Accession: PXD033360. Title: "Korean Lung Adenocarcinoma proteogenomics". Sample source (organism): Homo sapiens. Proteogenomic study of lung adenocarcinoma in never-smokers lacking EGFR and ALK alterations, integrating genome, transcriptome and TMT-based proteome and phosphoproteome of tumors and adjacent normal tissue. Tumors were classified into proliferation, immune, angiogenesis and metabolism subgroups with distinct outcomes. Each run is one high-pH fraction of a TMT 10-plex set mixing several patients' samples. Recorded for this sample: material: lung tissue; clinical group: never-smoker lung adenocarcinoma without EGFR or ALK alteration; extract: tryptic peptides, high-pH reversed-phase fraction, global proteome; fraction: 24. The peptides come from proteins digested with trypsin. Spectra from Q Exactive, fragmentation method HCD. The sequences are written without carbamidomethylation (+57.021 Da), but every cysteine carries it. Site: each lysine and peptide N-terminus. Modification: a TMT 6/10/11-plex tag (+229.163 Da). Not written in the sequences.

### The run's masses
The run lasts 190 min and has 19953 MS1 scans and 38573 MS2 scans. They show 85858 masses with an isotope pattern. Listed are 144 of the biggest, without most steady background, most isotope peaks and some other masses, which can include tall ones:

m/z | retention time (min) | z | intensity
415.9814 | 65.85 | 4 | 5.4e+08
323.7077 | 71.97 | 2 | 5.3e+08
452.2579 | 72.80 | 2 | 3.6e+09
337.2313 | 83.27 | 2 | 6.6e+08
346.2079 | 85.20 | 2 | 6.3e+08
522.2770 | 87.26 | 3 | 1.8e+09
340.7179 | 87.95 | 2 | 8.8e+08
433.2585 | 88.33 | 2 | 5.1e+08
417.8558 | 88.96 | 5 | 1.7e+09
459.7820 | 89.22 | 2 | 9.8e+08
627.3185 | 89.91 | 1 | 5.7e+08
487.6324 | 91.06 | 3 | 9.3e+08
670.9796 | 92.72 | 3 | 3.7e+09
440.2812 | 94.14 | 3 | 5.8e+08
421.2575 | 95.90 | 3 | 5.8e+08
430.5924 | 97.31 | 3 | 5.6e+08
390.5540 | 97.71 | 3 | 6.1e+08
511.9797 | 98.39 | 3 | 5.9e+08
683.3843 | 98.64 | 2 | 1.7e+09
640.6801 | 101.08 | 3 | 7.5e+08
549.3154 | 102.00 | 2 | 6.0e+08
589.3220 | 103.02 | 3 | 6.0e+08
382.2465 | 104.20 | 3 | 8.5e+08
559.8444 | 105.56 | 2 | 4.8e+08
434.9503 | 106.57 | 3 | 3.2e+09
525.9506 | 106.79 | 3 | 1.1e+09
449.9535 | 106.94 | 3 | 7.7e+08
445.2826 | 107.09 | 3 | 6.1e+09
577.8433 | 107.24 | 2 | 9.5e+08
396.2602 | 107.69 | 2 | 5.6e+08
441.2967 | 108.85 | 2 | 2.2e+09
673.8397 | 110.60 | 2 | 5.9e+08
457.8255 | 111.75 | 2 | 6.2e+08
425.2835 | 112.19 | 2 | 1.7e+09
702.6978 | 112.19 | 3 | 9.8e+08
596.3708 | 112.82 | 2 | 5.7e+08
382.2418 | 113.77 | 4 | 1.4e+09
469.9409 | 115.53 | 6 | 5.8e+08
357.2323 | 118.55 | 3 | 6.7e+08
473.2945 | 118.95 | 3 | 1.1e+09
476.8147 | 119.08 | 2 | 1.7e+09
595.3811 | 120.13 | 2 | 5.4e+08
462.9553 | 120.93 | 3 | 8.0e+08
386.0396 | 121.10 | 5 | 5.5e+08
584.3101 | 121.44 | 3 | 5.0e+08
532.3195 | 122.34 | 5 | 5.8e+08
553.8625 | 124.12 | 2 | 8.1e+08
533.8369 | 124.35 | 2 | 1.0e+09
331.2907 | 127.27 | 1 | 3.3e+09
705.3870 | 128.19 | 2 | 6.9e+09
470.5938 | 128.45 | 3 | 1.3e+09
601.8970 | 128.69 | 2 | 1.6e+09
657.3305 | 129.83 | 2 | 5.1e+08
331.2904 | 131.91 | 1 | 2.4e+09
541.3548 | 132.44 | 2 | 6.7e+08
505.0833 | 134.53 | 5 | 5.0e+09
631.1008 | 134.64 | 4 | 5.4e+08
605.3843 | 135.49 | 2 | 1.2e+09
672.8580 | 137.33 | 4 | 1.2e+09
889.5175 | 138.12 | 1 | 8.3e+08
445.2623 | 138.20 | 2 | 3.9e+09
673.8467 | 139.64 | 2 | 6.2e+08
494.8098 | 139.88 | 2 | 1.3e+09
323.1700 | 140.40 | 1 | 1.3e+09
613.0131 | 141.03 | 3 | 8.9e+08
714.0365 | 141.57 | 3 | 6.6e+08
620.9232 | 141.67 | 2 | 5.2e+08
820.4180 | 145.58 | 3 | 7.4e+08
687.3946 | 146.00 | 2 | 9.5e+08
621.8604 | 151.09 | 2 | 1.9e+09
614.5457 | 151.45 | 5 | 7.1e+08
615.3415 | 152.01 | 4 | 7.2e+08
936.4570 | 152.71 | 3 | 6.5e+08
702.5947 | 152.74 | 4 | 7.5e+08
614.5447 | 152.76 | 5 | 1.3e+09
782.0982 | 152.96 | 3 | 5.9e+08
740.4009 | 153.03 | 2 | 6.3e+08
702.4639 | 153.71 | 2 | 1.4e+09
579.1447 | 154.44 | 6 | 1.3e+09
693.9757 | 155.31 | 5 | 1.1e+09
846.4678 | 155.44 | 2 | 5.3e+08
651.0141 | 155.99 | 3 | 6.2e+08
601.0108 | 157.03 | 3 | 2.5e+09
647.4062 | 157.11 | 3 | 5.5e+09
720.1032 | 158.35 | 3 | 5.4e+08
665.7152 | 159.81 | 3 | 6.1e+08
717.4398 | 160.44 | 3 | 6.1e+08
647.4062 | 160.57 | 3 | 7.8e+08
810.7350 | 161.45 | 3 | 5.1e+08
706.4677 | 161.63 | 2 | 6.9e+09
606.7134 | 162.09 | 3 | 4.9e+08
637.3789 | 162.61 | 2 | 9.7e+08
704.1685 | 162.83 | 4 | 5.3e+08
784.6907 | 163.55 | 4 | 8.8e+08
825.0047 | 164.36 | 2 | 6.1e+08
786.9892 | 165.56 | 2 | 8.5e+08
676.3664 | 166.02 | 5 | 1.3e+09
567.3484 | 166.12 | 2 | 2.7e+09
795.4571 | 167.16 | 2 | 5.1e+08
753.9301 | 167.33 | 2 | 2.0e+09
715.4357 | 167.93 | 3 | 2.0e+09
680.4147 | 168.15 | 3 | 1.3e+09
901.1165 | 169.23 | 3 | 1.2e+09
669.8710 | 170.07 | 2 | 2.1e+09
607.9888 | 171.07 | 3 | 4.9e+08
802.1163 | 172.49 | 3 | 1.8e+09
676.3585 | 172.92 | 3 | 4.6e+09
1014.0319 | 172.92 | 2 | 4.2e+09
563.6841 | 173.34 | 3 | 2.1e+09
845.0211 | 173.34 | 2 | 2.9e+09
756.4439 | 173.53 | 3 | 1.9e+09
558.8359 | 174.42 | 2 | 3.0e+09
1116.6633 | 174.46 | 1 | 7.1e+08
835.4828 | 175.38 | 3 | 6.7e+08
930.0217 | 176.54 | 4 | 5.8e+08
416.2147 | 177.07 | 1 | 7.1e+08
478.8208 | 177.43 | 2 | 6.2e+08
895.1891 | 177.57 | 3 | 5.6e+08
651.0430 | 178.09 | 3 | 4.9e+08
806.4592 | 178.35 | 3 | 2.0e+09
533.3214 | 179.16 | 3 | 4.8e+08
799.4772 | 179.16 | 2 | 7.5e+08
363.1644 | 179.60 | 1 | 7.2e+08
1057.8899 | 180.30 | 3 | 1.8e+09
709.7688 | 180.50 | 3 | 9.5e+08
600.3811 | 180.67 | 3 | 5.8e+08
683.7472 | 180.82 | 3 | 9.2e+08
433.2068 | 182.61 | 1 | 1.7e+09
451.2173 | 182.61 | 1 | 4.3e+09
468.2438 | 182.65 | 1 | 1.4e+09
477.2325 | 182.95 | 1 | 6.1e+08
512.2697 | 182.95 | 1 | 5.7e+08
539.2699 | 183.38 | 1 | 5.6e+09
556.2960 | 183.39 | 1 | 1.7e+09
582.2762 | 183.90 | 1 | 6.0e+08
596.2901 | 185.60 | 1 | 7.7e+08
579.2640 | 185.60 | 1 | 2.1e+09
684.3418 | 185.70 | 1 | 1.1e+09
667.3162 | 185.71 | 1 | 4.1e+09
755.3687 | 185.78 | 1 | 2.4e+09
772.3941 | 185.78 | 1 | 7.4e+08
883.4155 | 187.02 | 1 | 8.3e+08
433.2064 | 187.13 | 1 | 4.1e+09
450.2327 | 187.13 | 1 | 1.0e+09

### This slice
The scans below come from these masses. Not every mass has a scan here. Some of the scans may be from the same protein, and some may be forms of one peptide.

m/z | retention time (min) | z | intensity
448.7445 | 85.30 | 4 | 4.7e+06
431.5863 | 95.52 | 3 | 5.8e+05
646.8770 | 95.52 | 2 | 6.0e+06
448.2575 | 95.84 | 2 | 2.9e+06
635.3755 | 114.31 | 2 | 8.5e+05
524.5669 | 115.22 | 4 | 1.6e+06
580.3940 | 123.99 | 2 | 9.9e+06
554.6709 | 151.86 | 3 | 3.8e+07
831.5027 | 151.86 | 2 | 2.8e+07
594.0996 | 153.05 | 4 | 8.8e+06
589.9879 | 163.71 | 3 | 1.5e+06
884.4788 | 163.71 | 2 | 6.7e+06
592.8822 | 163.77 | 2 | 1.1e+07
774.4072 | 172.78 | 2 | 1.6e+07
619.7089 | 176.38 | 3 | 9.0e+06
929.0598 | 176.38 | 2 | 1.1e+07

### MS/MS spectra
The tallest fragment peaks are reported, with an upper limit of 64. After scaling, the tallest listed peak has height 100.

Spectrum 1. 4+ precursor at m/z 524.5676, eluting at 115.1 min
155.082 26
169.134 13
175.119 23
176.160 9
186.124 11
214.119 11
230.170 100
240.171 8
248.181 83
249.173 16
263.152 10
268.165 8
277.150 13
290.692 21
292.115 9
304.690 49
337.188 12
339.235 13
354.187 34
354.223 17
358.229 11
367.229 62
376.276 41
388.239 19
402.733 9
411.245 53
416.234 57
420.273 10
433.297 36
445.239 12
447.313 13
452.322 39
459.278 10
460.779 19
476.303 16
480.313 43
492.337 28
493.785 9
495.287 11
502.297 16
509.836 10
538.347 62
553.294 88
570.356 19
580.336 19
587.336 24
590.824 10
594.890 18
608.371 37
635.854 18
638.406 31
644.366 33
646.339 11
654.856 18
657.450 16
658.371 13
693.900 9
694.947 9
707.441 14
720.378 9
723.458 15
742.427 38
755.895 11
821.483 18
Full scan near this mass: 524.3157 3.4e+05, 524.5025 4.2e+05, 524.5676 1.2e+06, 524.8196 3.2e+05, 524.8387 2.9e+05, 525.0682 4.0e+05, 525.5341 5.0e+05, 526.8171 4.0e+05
Best match: GEHPGLSIGDVAKK (prob. 98%)
From: High mobility group protein B1 (HMGB1, P09429) (or a close relative)
Interpreted peaks: 230.170 = tag ion; 268.165 = PGL internal; 277.150 = b(3)^2+; 354.187 = b(5)^2+; 376.276 = y(1); 388.239 = a(2); 416.234 = b(2); 445.239 = b(7)-H2O^2+; 452.322 = y(4)^2+; 509.836 = y(5)^2+; 538.347 = y(6)^2+; 553.294 = b(3); 594.890 = y(7)^2+; 638.406 = y(8)^2+; 646.339 = b(11)^2+; 694.947 = y(9)^2+; 723.458 = y(10)^2+

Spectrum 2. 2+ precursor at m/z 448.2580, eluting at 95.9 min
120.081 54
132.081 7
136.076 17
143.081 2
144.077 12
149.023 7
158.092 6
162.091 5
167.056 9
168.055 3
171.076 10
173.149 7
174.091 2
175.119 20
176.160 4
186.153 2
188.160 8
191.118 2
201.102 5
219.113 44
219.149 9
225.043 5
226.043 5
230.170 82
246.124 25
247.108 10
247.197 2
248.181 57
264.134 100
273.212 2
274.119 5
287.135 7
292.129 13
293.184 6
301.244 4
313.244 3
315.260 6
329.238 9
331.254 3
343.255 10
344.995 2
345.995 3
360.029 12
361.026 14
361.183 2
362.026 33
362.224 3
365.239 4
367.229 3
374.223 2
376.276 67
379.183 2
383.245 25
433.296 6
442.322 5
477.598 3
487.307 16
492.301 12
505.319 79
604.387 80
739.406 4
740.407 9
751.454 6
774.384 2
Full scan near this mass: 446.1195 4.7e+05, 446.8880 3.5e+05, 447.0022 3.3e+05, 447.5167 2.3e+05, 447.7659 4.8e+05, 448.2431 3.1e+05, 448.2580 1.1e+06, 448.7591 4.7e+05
Best match: no confident match

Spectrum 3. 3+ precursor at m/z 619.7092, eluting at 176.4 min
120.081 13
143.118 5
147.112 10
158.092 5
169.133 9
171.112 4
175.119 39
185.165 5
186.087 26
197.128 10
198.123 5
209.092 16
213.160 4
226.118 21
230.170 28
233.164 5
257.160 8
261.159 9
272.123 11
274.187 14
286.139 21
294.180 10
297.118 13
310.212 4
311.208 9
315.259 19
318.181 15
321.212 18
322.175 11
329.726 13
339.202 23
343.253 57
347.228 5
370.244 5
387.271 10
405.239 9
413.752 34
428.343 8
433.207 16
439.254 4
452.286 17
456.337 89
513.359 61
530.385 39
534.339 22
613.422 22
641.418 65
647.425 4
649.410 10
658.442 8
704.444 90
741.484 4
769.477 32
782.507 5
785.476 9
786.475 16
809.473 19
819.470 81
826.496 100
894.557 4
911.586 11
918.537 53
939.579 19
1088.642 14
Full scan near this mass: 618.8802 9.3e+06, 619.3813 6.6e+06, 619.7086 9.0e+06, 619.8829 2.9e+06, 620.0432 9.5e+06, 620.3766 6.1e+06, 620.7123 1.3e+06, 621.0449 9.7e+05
Best match: LIGQQGLVDGLFLVR (prob. 99%)
From: Growth factor receptor-bound protein 7 (GRB7, Q14451)
Interpreted peaks: 120.081 = immonium F; 143.118 = IG-CO internal; 158.092 = y(1)-NH3; 171.112 = IG internal; 175.119 = y(1); 185.165 = LV-CO internal; 186.087 = GQ internal; 213.160 = LV internal; 230.170 = tag ion; 233.164 = LF-CO internal; 257.160 = y(2)-NH3; 261.159 = LF internal; 272.123 = VDG internal; 274.187 = y(2); 286.139 = DGL internal; 315.259 = a(1); 318.181 = GLF internal; 343.253 = b(1); 370.244 = y(3)-NH3; 387.271 = y(3); 428.343 = a(2); 433.207 = DGLF internal; 456.337 = b(2); 513.359 = b(3); 534.339 = y(4); 613.422 = a(4); 641.418 = b(4); 647.425 = y(5); 704.444 = y(6); 741.484 = a(5); 769.477 = b(5); 809.473 = b(6)-NH3; 819.470 = y(7); 826.496 = b(6); 911.586 = a(7); 918.537 = y(8); 939.579 = b(7); 1088.642 = y(10)

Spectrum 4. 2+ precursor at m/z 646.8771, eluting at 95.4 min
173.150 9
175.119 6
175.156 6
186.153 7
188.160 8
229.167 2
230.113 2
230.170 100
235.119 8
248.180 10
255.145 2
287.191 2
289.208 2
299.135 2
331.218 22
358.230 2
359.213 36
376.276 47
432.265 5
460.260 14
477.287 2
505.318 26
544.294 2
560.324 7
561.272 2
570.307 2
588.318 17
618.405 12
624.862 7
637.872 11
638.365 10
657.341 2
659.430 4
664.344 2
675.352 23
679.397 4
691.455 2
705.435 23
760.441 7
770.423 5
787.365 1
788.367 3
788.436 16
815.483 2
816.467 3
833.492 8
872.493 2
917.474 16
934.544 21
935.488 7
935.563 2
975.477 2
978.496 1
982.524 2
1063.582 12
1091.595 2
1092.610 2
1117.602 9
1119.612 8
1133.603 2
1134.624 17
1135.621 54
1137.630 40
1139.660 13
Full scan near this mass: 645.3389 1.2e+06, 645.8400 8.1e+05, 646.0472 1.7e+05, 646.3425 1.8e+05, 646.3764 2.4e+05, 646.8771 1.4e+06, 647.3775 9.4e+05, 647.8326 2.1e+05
Best match: ETQSIEK (prob. 99%)
From: Proteoglycan 4 (PRG4, Q92954)
Interpreted peaks: 230.113 = TQ internal; 230.170 = tag ion; 331.218 = a(1); 359.213 = b(1); 376.276 = y(1); 432.265 = a(2); 460.260 = b(2); 505.318 = y(2); 560.324 = a(3); 570.307 = b(3)-H2O; 588.318 = b(3); 618.405 = y(3); 637.872 = precursor-H2O^2+; 638.365 = precursor-NH3^2+; 657.341 = b(4)-H2O; 675.352 = b(4); 705.435 = y(4); 760.441 = a(5); 770.423 = b(5)-H2O; 788.436 = b(5); 815.483 = y(5)-H2O; 816.467 = y(5)-NH3; 833.492 = y(5); 917.474 = b(6); 934.544 = y(6)

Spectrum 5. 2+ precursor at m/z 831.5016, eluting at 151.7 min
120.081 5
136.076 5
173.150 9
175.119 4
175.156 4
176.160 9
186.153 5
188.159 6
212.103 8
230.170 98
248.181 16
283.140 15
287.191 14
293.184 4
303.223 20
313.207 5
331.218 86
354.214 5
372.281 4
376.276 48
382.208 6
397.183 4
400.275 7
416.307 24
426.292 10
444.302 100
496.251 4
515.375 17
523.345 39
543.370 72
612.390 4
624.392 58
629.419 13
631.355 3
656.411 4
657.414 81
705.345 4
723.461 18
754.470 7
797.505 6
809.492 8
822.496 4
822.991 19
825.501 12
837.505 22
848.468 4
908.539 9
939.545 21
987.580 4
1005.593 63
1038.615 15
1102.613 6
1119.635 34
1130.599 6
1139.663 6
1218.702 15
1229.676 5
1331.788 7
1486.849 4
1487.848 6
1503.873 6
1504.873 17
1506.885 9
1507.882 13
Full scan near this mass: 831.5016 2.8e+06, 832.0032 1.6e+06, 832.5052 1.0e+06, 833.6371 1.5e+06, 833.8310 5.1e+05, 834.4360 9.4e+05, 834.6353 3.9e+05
Best match: TLVNPANVTFK (prob. 99%)
From: Acyl-protein thioesterase 1 (LYPLA1, O75608)
Interpreted peaks: 120.081 = immonium F; 212.103 = NP internal; 230.170 = tag ion; 283.140 = NPA internal; 303.223 = a(1); 331.218 = b(1); 376.276 = y(1); 382.208 = VNPA internal; 397.183 = NPAN internal; 416.307 = a(2); 426.292 = b(2)-H2O; 444.302 = b(2); 515.375 = a(3); 523.345 = y(2); 543.370 = b(3); 624.392 = y(3); 629.419 = a(4); 657.414 = b(4); 723.461 = y(4); 754.470 = b(5); 797.505 = a(6); 822.496 = precursor-H2O^2+; 822.991 = precursor-NH3^2+; 825.501 = b(6); 837.505 = y(5); 908.539 = y(6); 939.545 = b(7); 987.580 = y(7)-H2O; 1005.593 = y(7); 1038.615 = b(8); 1102.613 = y(8)-NH3; 1119.635 = y(8); 1139.663 = b(9); 1218.702 = y(9); 1331.788 = y(10)

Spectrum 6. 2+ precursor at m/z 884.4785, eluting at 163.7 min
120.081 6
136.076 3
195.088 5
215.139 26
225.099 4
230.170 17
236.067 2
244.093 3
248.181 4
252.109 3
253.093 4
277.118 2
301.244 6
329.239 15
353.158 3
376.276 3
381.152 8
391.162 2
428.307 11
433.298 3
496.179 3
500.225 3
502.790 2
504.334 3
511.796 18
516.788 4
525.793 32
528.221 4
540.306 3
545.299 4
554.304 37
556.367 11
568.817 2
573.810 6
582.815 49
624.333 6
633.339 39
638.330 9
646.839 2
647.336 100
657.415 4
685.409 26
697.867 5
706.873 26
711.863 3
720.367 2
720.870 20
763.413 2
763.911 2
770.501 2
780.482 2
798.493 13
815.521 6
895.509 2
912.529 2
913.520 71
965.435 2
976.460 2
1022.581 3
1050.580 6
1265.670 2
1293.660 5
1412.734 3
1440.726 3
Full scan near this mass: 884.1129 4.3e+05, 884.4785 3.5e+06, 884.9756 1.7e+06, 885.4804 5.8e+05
Best match: VVQELDHGGEFIPV (prob. 99%)
From: Gasdermin-D (GSDMD, P57764)
Interpreted peaks: 120.081 = immonium F; 195.088 = HG internal; 215.139 = y(2); 225.099 = DH-CO internal; 230.170 = tag ion; 244.093 = GGE internal; 252.109 = HGG internal; 253.093 = DH internal; 277.118 = EF internal; 301.244 = a(1); 329.239 = b(1); 381.152 = HGGE internal; 391.162 = GGEF internal; 428.307 = b(2); 516.788 = b(7)-H2O^2+; 525.793 = b(7)^2+; 545.299 = b(8)-H2O^2+; 554.304 = b(8)^2+; 556.367 = b(3); 573.810 = b(9)-H2O^2+; 582.815 = b(9)^2+; 638.330 = b(10)-H2O^2+; 647.336 = b(10)^2+; 657.415 = a(4); 685.409 = b(4); 711.863 = b(11)-H2O^2+; 720.367 = y(13)^2+; 720.870 = b(11)^2+; 770.501 = a(5); 780.482 = b(5)-H2O; 798.493 = b(5); 895.509 = b(6)-H2O; 913.520 = b(6); 1022.581 = a(7); 1050.580 = b(7); 1265.670 = a(10); 1293.660 = b(10); 1412.734 = a(11); 1440.726 = b(11)

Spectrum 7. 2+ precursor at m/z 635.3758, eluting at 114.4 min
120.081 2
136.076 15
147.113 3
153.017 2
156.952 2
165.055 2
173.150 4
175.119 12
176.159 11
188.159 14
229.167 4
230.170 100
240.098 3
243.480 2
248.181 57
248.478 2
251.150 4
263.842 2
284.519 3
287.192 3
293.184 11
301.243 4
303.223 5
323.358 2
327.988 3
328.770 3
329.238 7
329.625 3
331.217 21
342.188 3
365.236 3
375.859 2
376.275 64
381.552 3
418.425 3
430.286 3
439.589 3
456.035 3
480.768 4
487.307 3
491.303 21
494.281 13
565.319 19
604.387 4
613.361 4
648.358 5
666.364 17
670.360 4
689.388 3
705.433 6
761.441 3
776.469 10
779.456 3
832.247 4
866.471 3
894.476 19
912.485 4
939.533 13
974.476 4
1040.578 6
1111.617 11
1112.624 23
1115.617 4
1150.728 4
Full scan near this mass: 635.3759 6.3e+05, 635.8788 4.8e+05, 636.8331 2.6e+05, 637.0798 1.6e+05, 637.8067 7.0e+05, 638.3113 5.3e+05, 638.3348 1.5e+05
Best match: TYATIDK (prob. 99%)
From: Conserved oligomeric Golgi complex subunit 2 (COG2, Q14746)
Interpreted peaks: 136.076 = immonium Y; 230.170 = tag ion; 303.223 = a(1); 331.217 = b(1); 376.275 = y(1); 491.303 = y(2); 494.281 = b(2); 565.319 = b(3); 604.387 = y(3); 648.358 = b(4)-H2O; 666.364 = b(4); 705.433 = y(4); 761.441 = b(5)-H2O; 776.469 = y(5); 779.456 = b(5); 894.476 = b(6); 939.533 = y(6)

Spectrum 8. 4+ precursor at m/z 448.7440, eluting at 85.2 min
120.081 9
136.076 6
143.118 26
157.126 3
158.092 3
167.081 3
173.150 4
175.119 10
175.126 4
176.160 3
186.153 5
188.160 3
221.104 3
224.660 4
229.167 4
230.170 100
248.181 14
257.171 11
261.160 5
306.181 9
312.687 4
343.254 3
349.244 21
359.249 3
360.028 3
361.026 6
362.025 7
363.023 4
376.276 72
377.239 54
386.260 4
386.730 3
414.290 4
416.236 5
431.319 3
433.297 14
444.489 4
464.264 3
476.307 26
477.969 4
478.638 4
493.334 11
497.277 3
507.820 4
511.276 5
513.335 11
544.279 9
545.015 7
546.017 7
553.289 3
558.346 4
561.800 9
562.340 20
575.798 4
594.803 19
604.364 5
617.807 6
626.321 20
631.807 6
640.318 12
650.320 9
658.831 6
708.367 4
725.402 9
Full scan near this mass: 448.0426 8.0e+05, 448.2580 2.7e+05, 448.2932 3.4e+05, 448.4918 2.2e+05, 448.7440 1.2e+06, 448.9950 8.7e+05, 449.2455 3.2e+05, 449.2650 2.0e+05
Best match: FVQTCREEHK (prob. 99%)
From: High mobility group protein B1 (HMGB1, P09429) (or a close relative)
Interpreted peaks: 120.081 = immonium F; 230.170 = tag ion; 257.171 = y(2)^2+; 312.687 = y(3)-H2O^2+; 349.244 = a(1); 359.249 = y(1)-NH3; 376.276 = y(1); 377.239 = b(1); 444.489 = precursor-NH3^4+; 464.264 = y(5)^2+; 476.307 = b(2); 511.276 = b(6)^2+; 513.335 = y(2); 544.279 = y(6)^2+; 575.798 = b(7)^2+; 594.803 = y(7)^2+; 604.364 = b(3); 631.807 = b(8)-NH3^2+; 640.318 = b(8)^2+; 650.320 = y(8)-NH3^2+; 658.831 = y(8)^2+; 708.367 = y(9)^2+

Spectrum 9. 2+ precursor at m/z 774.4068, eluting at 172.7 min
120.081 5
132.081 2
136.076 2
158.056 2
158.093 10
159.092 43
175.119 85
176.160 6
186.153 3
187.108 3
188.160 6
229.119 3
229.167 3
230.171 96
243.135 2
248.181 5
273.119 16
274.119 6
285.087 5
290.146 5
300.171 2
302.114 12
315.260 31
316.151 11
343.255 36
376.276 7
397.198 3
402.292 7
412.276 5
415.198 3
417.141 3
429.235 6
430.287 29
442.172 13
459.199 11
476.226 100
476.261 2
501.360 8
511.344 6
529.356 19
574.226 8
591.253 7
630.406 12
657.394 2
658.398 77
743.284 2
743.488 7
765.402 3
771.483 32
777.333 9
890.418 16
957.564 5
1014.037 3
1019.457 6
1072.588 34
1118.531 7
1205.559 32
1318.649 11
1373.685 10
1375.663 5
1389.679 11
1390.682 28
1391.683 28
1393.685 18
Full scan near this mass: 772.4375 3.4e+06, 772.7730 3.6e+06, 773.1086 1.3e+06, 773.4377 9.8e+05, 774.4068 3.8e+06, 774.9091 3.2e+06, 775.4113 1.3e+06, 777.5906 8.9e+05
Best match: LSVEIWDWDR (prob. 99%)
From: Protein kinase C alpha type (PRKCA, P17252)
Interpreted peaks: 158.093 = y(1)-NH3; 159.092 = immonium W; 175.119 = y(1); 187.108 = SV internal; 229.119 = VE internal; 230.171 = tag ion; 243.135 = EI internal; 273.119 = y(2)-NH3; 274.119 = WD-CO internal; 290.146 = y(2); 300.171 = IW internal; 302.114 = WD internal; 315.260 = a(1); 316.151 = SVE internal; 343.255 = b(1); 402.292 = a(2); 412.276 = b(2)-H2O; 415.198 = IWD internal; 417.141 = DWD internal; 429.235 = SVEI internal; 430.287 = b(2); 459.199 = y(3)-NH3; 476.226 = y(3); 501.360 = a(3); 511.344 = b(3)-H2O; 529.356 = b(3); 574.226 = y(4)-NH3; 591.253 = y(4); 630.406 = a(4); 658.398 = b(4); 743.488 = a(5); 765.402 = precursor-H2O^2+; 771.483 = b(5); 777.333 = y(5); 890.418 = y(6); 957.564 = b(6); 1019.457 = y(7); 1072.588 = b(7); 1118.531 = y(8); 1205.559 = y(9); 1373.685 = b(9)

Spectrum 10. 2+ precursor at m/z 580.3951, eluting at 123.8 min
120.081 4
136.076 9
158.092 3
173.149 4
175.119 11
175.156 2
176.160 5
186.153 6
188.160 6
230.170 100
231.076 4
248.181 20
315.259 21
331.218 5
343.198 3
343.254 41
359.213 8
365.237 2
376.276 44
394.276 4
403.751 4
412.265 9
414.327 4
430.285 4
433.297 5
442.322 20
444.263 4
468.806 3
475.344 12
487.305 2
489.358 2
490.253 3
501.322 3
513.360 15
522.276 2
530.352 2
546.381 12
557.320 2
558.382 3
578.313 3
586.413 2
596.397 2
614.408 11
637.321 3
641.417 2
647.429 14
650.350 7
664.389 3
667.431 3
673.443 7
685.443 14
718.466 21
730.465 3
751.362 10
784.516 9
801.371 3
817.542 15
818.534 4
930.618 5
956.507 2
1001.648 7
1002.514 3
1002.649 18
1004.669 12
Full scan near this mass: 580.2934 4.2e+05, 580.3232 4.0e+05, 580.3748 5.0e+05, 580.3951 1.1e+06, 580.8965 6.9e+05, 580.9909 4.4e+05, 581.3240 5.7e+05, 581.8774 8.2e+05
Best match: LVATAVK (prob. 99%)
From: Dehydrogenase/reductase SDR family member 4 (DHRS4, Q9BTZ2)
Interpreted peaks: 230.170 = tag ion; 315.259 = a(1); 343.198 = VATA internal; 343.254 = b(1); 376.276 = y(1); 414.327 = a(2); 442.322 = b(2); 475.344 = y(2); 513.360 = b(3); 546.381 = y(3); 586.413 = a(4); 596.397 = b(4)-H2O; 614.408 = b(4); 647.429 = y(4); 667.431 = b(5)-H2O; 685.443 = b(5); 718.466 = y(5); 784.516 = b(6); 817.542 = y(6)

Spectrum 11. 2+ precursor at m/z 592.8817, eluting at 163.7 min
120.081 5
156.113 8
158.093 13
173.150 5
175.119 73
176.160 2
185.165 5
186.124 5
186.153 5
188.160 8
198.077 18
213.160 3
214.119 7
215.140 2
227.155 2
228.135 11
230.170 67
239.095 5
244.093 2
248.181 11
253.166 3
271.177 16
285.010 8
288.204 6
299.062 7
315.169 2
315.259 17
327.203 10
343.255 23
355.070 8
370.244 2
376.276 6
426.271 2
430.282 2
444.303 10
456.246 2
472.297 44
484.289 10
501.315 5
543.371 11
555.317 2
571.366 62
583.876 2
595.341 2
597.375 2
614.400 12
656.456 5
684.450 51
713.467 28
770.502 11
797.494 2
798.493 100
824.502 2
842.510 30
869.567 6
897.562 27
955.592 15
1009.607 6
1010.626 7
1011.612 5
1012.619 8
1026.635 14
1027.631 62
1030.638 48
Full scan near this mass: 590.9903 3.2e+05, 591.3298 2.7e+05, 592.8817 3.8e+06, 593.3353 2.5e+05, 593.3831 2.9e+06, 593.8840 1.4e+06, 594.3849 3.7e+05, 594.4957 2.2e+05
Best match: LEVLNVLR (prob. 99%)
From: Leucine-rich repeat-containing protein 25 (LRRC25, Q8N386)
Interpreted peaks: 158.093 = y(1)-NH3; 175.119 = y(1); 185.165 = VL-CO internal; 186.124 = NV-CO internal; 213.160 = VL internal; 214.119 = NV internal; 228.135 = LN internal; 230.170 = tag ion; 271.177 = y(2)-NH3; 288.204 = y(2); 315.259 = a(1); 327.203 = VLN internal; 343.255 = b(1); 370.244 = y(3)-NH3; 426.271 = VLNV internal; 444.303 = a(2); 456.246 = EVLN internal; 472.297 = b(2); 484.289 = y(4)-NH3; 501.315 = y(4); 543.371 = a(3); 571.366 = b(3); 583.876 = precursor-H2O^2+; 597.375 = y(5)-NH3; 614.400 = y(5); 656.456 = a(4); 684.450 = b(4); 713.467 = y(6); 770.502 = a(5); 798.493 = b(5); 824.502 = y(7)-H2O; 842.510 = y(7); 869.567 = a(6); 897.562 = b(6)

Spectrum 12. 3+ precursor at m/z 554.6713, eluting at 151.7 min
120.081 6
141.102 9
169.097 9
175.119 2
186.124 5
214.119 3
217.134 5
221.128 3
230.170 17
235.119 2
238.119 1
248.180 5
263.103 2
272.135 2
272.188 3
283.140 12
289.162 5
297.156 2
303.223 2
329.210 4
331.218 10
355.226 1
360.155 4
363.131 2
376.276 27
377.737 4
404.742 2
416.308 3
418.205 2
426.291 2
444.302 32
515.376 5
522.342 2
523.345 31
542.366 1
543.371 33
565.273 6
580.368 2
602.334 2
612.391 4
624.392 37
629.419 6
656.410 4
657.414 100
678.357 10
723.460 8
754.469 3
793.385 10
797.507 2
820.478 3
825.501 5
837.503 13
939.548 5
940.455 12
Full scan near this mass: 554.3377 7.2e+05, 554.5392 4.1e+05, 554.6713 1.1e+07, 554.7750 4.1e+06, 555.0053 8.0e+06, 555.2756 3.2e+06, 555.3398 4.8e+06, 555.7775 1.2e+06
Same neutral mass as scan 5, in a different charge state and at about the same time. Recurring here: scan 5's b(5), b(6), b(7), y(1), y(2), y(3), y(4) and y(5).
Best match: TLVNPANVTFK (prob. 99%)
From: Acyl-protein thioesterase 1 (LYPLA1, O75608)
Interpreted peaks: 120.081 = immonium F; 141.102 = PA-CO internal; 169.097 = PA internal; 186.124 = VN-CO internal; 214.119 = VN internal; 230.170 = tag ion; 283.140 = NPA internal; 303.223 = a(1); 331.218 = b(1); 376.276 = y(1); 416.308 = a(2); 426.291 = b(2)-H2O; 444.302 = b(2); 515.376 = a(3); 523.345 = y(2); 543.371 = b(3); 624.392 = y(3); 629.419 = a(4); 657.414 = b(4); 723.460 = y(4); 754.469 = b(5); 797.507 = a(6); 820.478 = y(5)-NH3; 825.501 = b(6); 837.503 = y(5); 939.548 = b(7)

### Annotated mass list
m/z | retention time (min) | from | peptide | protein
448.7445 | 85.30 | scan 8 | FVQTCREEHK | HMGB1 (or a close relative)
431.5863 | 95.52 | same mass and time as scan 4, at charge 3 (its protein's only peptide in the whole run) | ETQSIEK | PRG4 (rests on one peptide)
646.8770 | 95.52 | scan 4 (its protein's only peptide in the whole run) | ETQSIEK | PRG4 (rests on one peptide)
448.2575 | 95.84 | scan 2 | unassigned | -
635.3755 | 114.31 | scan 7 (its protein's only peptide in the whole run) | TYATIDK | COG2 (rests on one peptide)
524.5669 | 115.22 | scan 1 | GEHPGLSIGDVAKK | HMGB1 (or a close relative)
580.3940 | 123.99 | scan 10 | LVATAVK | DHRS4
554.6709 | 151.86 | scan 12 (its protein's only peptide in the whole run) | TLVNPANVTFK | LYPLA1 (rests on one peptide)
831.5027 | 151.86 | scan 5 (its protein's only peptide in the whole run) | TLVNPANVTFK | LYPLA1 (rests on one peptide)
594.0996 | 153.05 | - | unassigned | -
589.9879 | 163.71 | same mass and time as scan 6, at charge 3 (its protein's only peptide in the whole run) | VVQELDHGGEFIPV | GSDMD (rests on one peptide)
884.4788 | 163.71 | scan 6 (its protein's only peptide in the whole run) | VVQELDHGGEFIPV | GSDMD (rests on one peptide)
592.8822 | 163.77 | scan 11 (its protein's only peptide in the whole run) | LEVLNVLR | LRRC25 (rests on one peptide)
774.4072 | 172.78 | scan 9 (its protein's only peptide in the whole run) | LSVEIWDWDR | PRKCA (rests on one peptide)
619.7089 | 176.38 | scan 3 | LIGQQGLVDGLFLVR | GRB7
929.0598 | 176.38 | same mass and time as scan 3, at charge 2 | LIGQQGLVDGLFLVR | GRB7

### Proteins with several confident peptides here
- Scans 1 and 8: 2 peptides of High mobility group protein B1 (HMGB1, P09429). These scans cover residues 19-28 and 115-128 of its 215 residues. Each could also come from a close relative.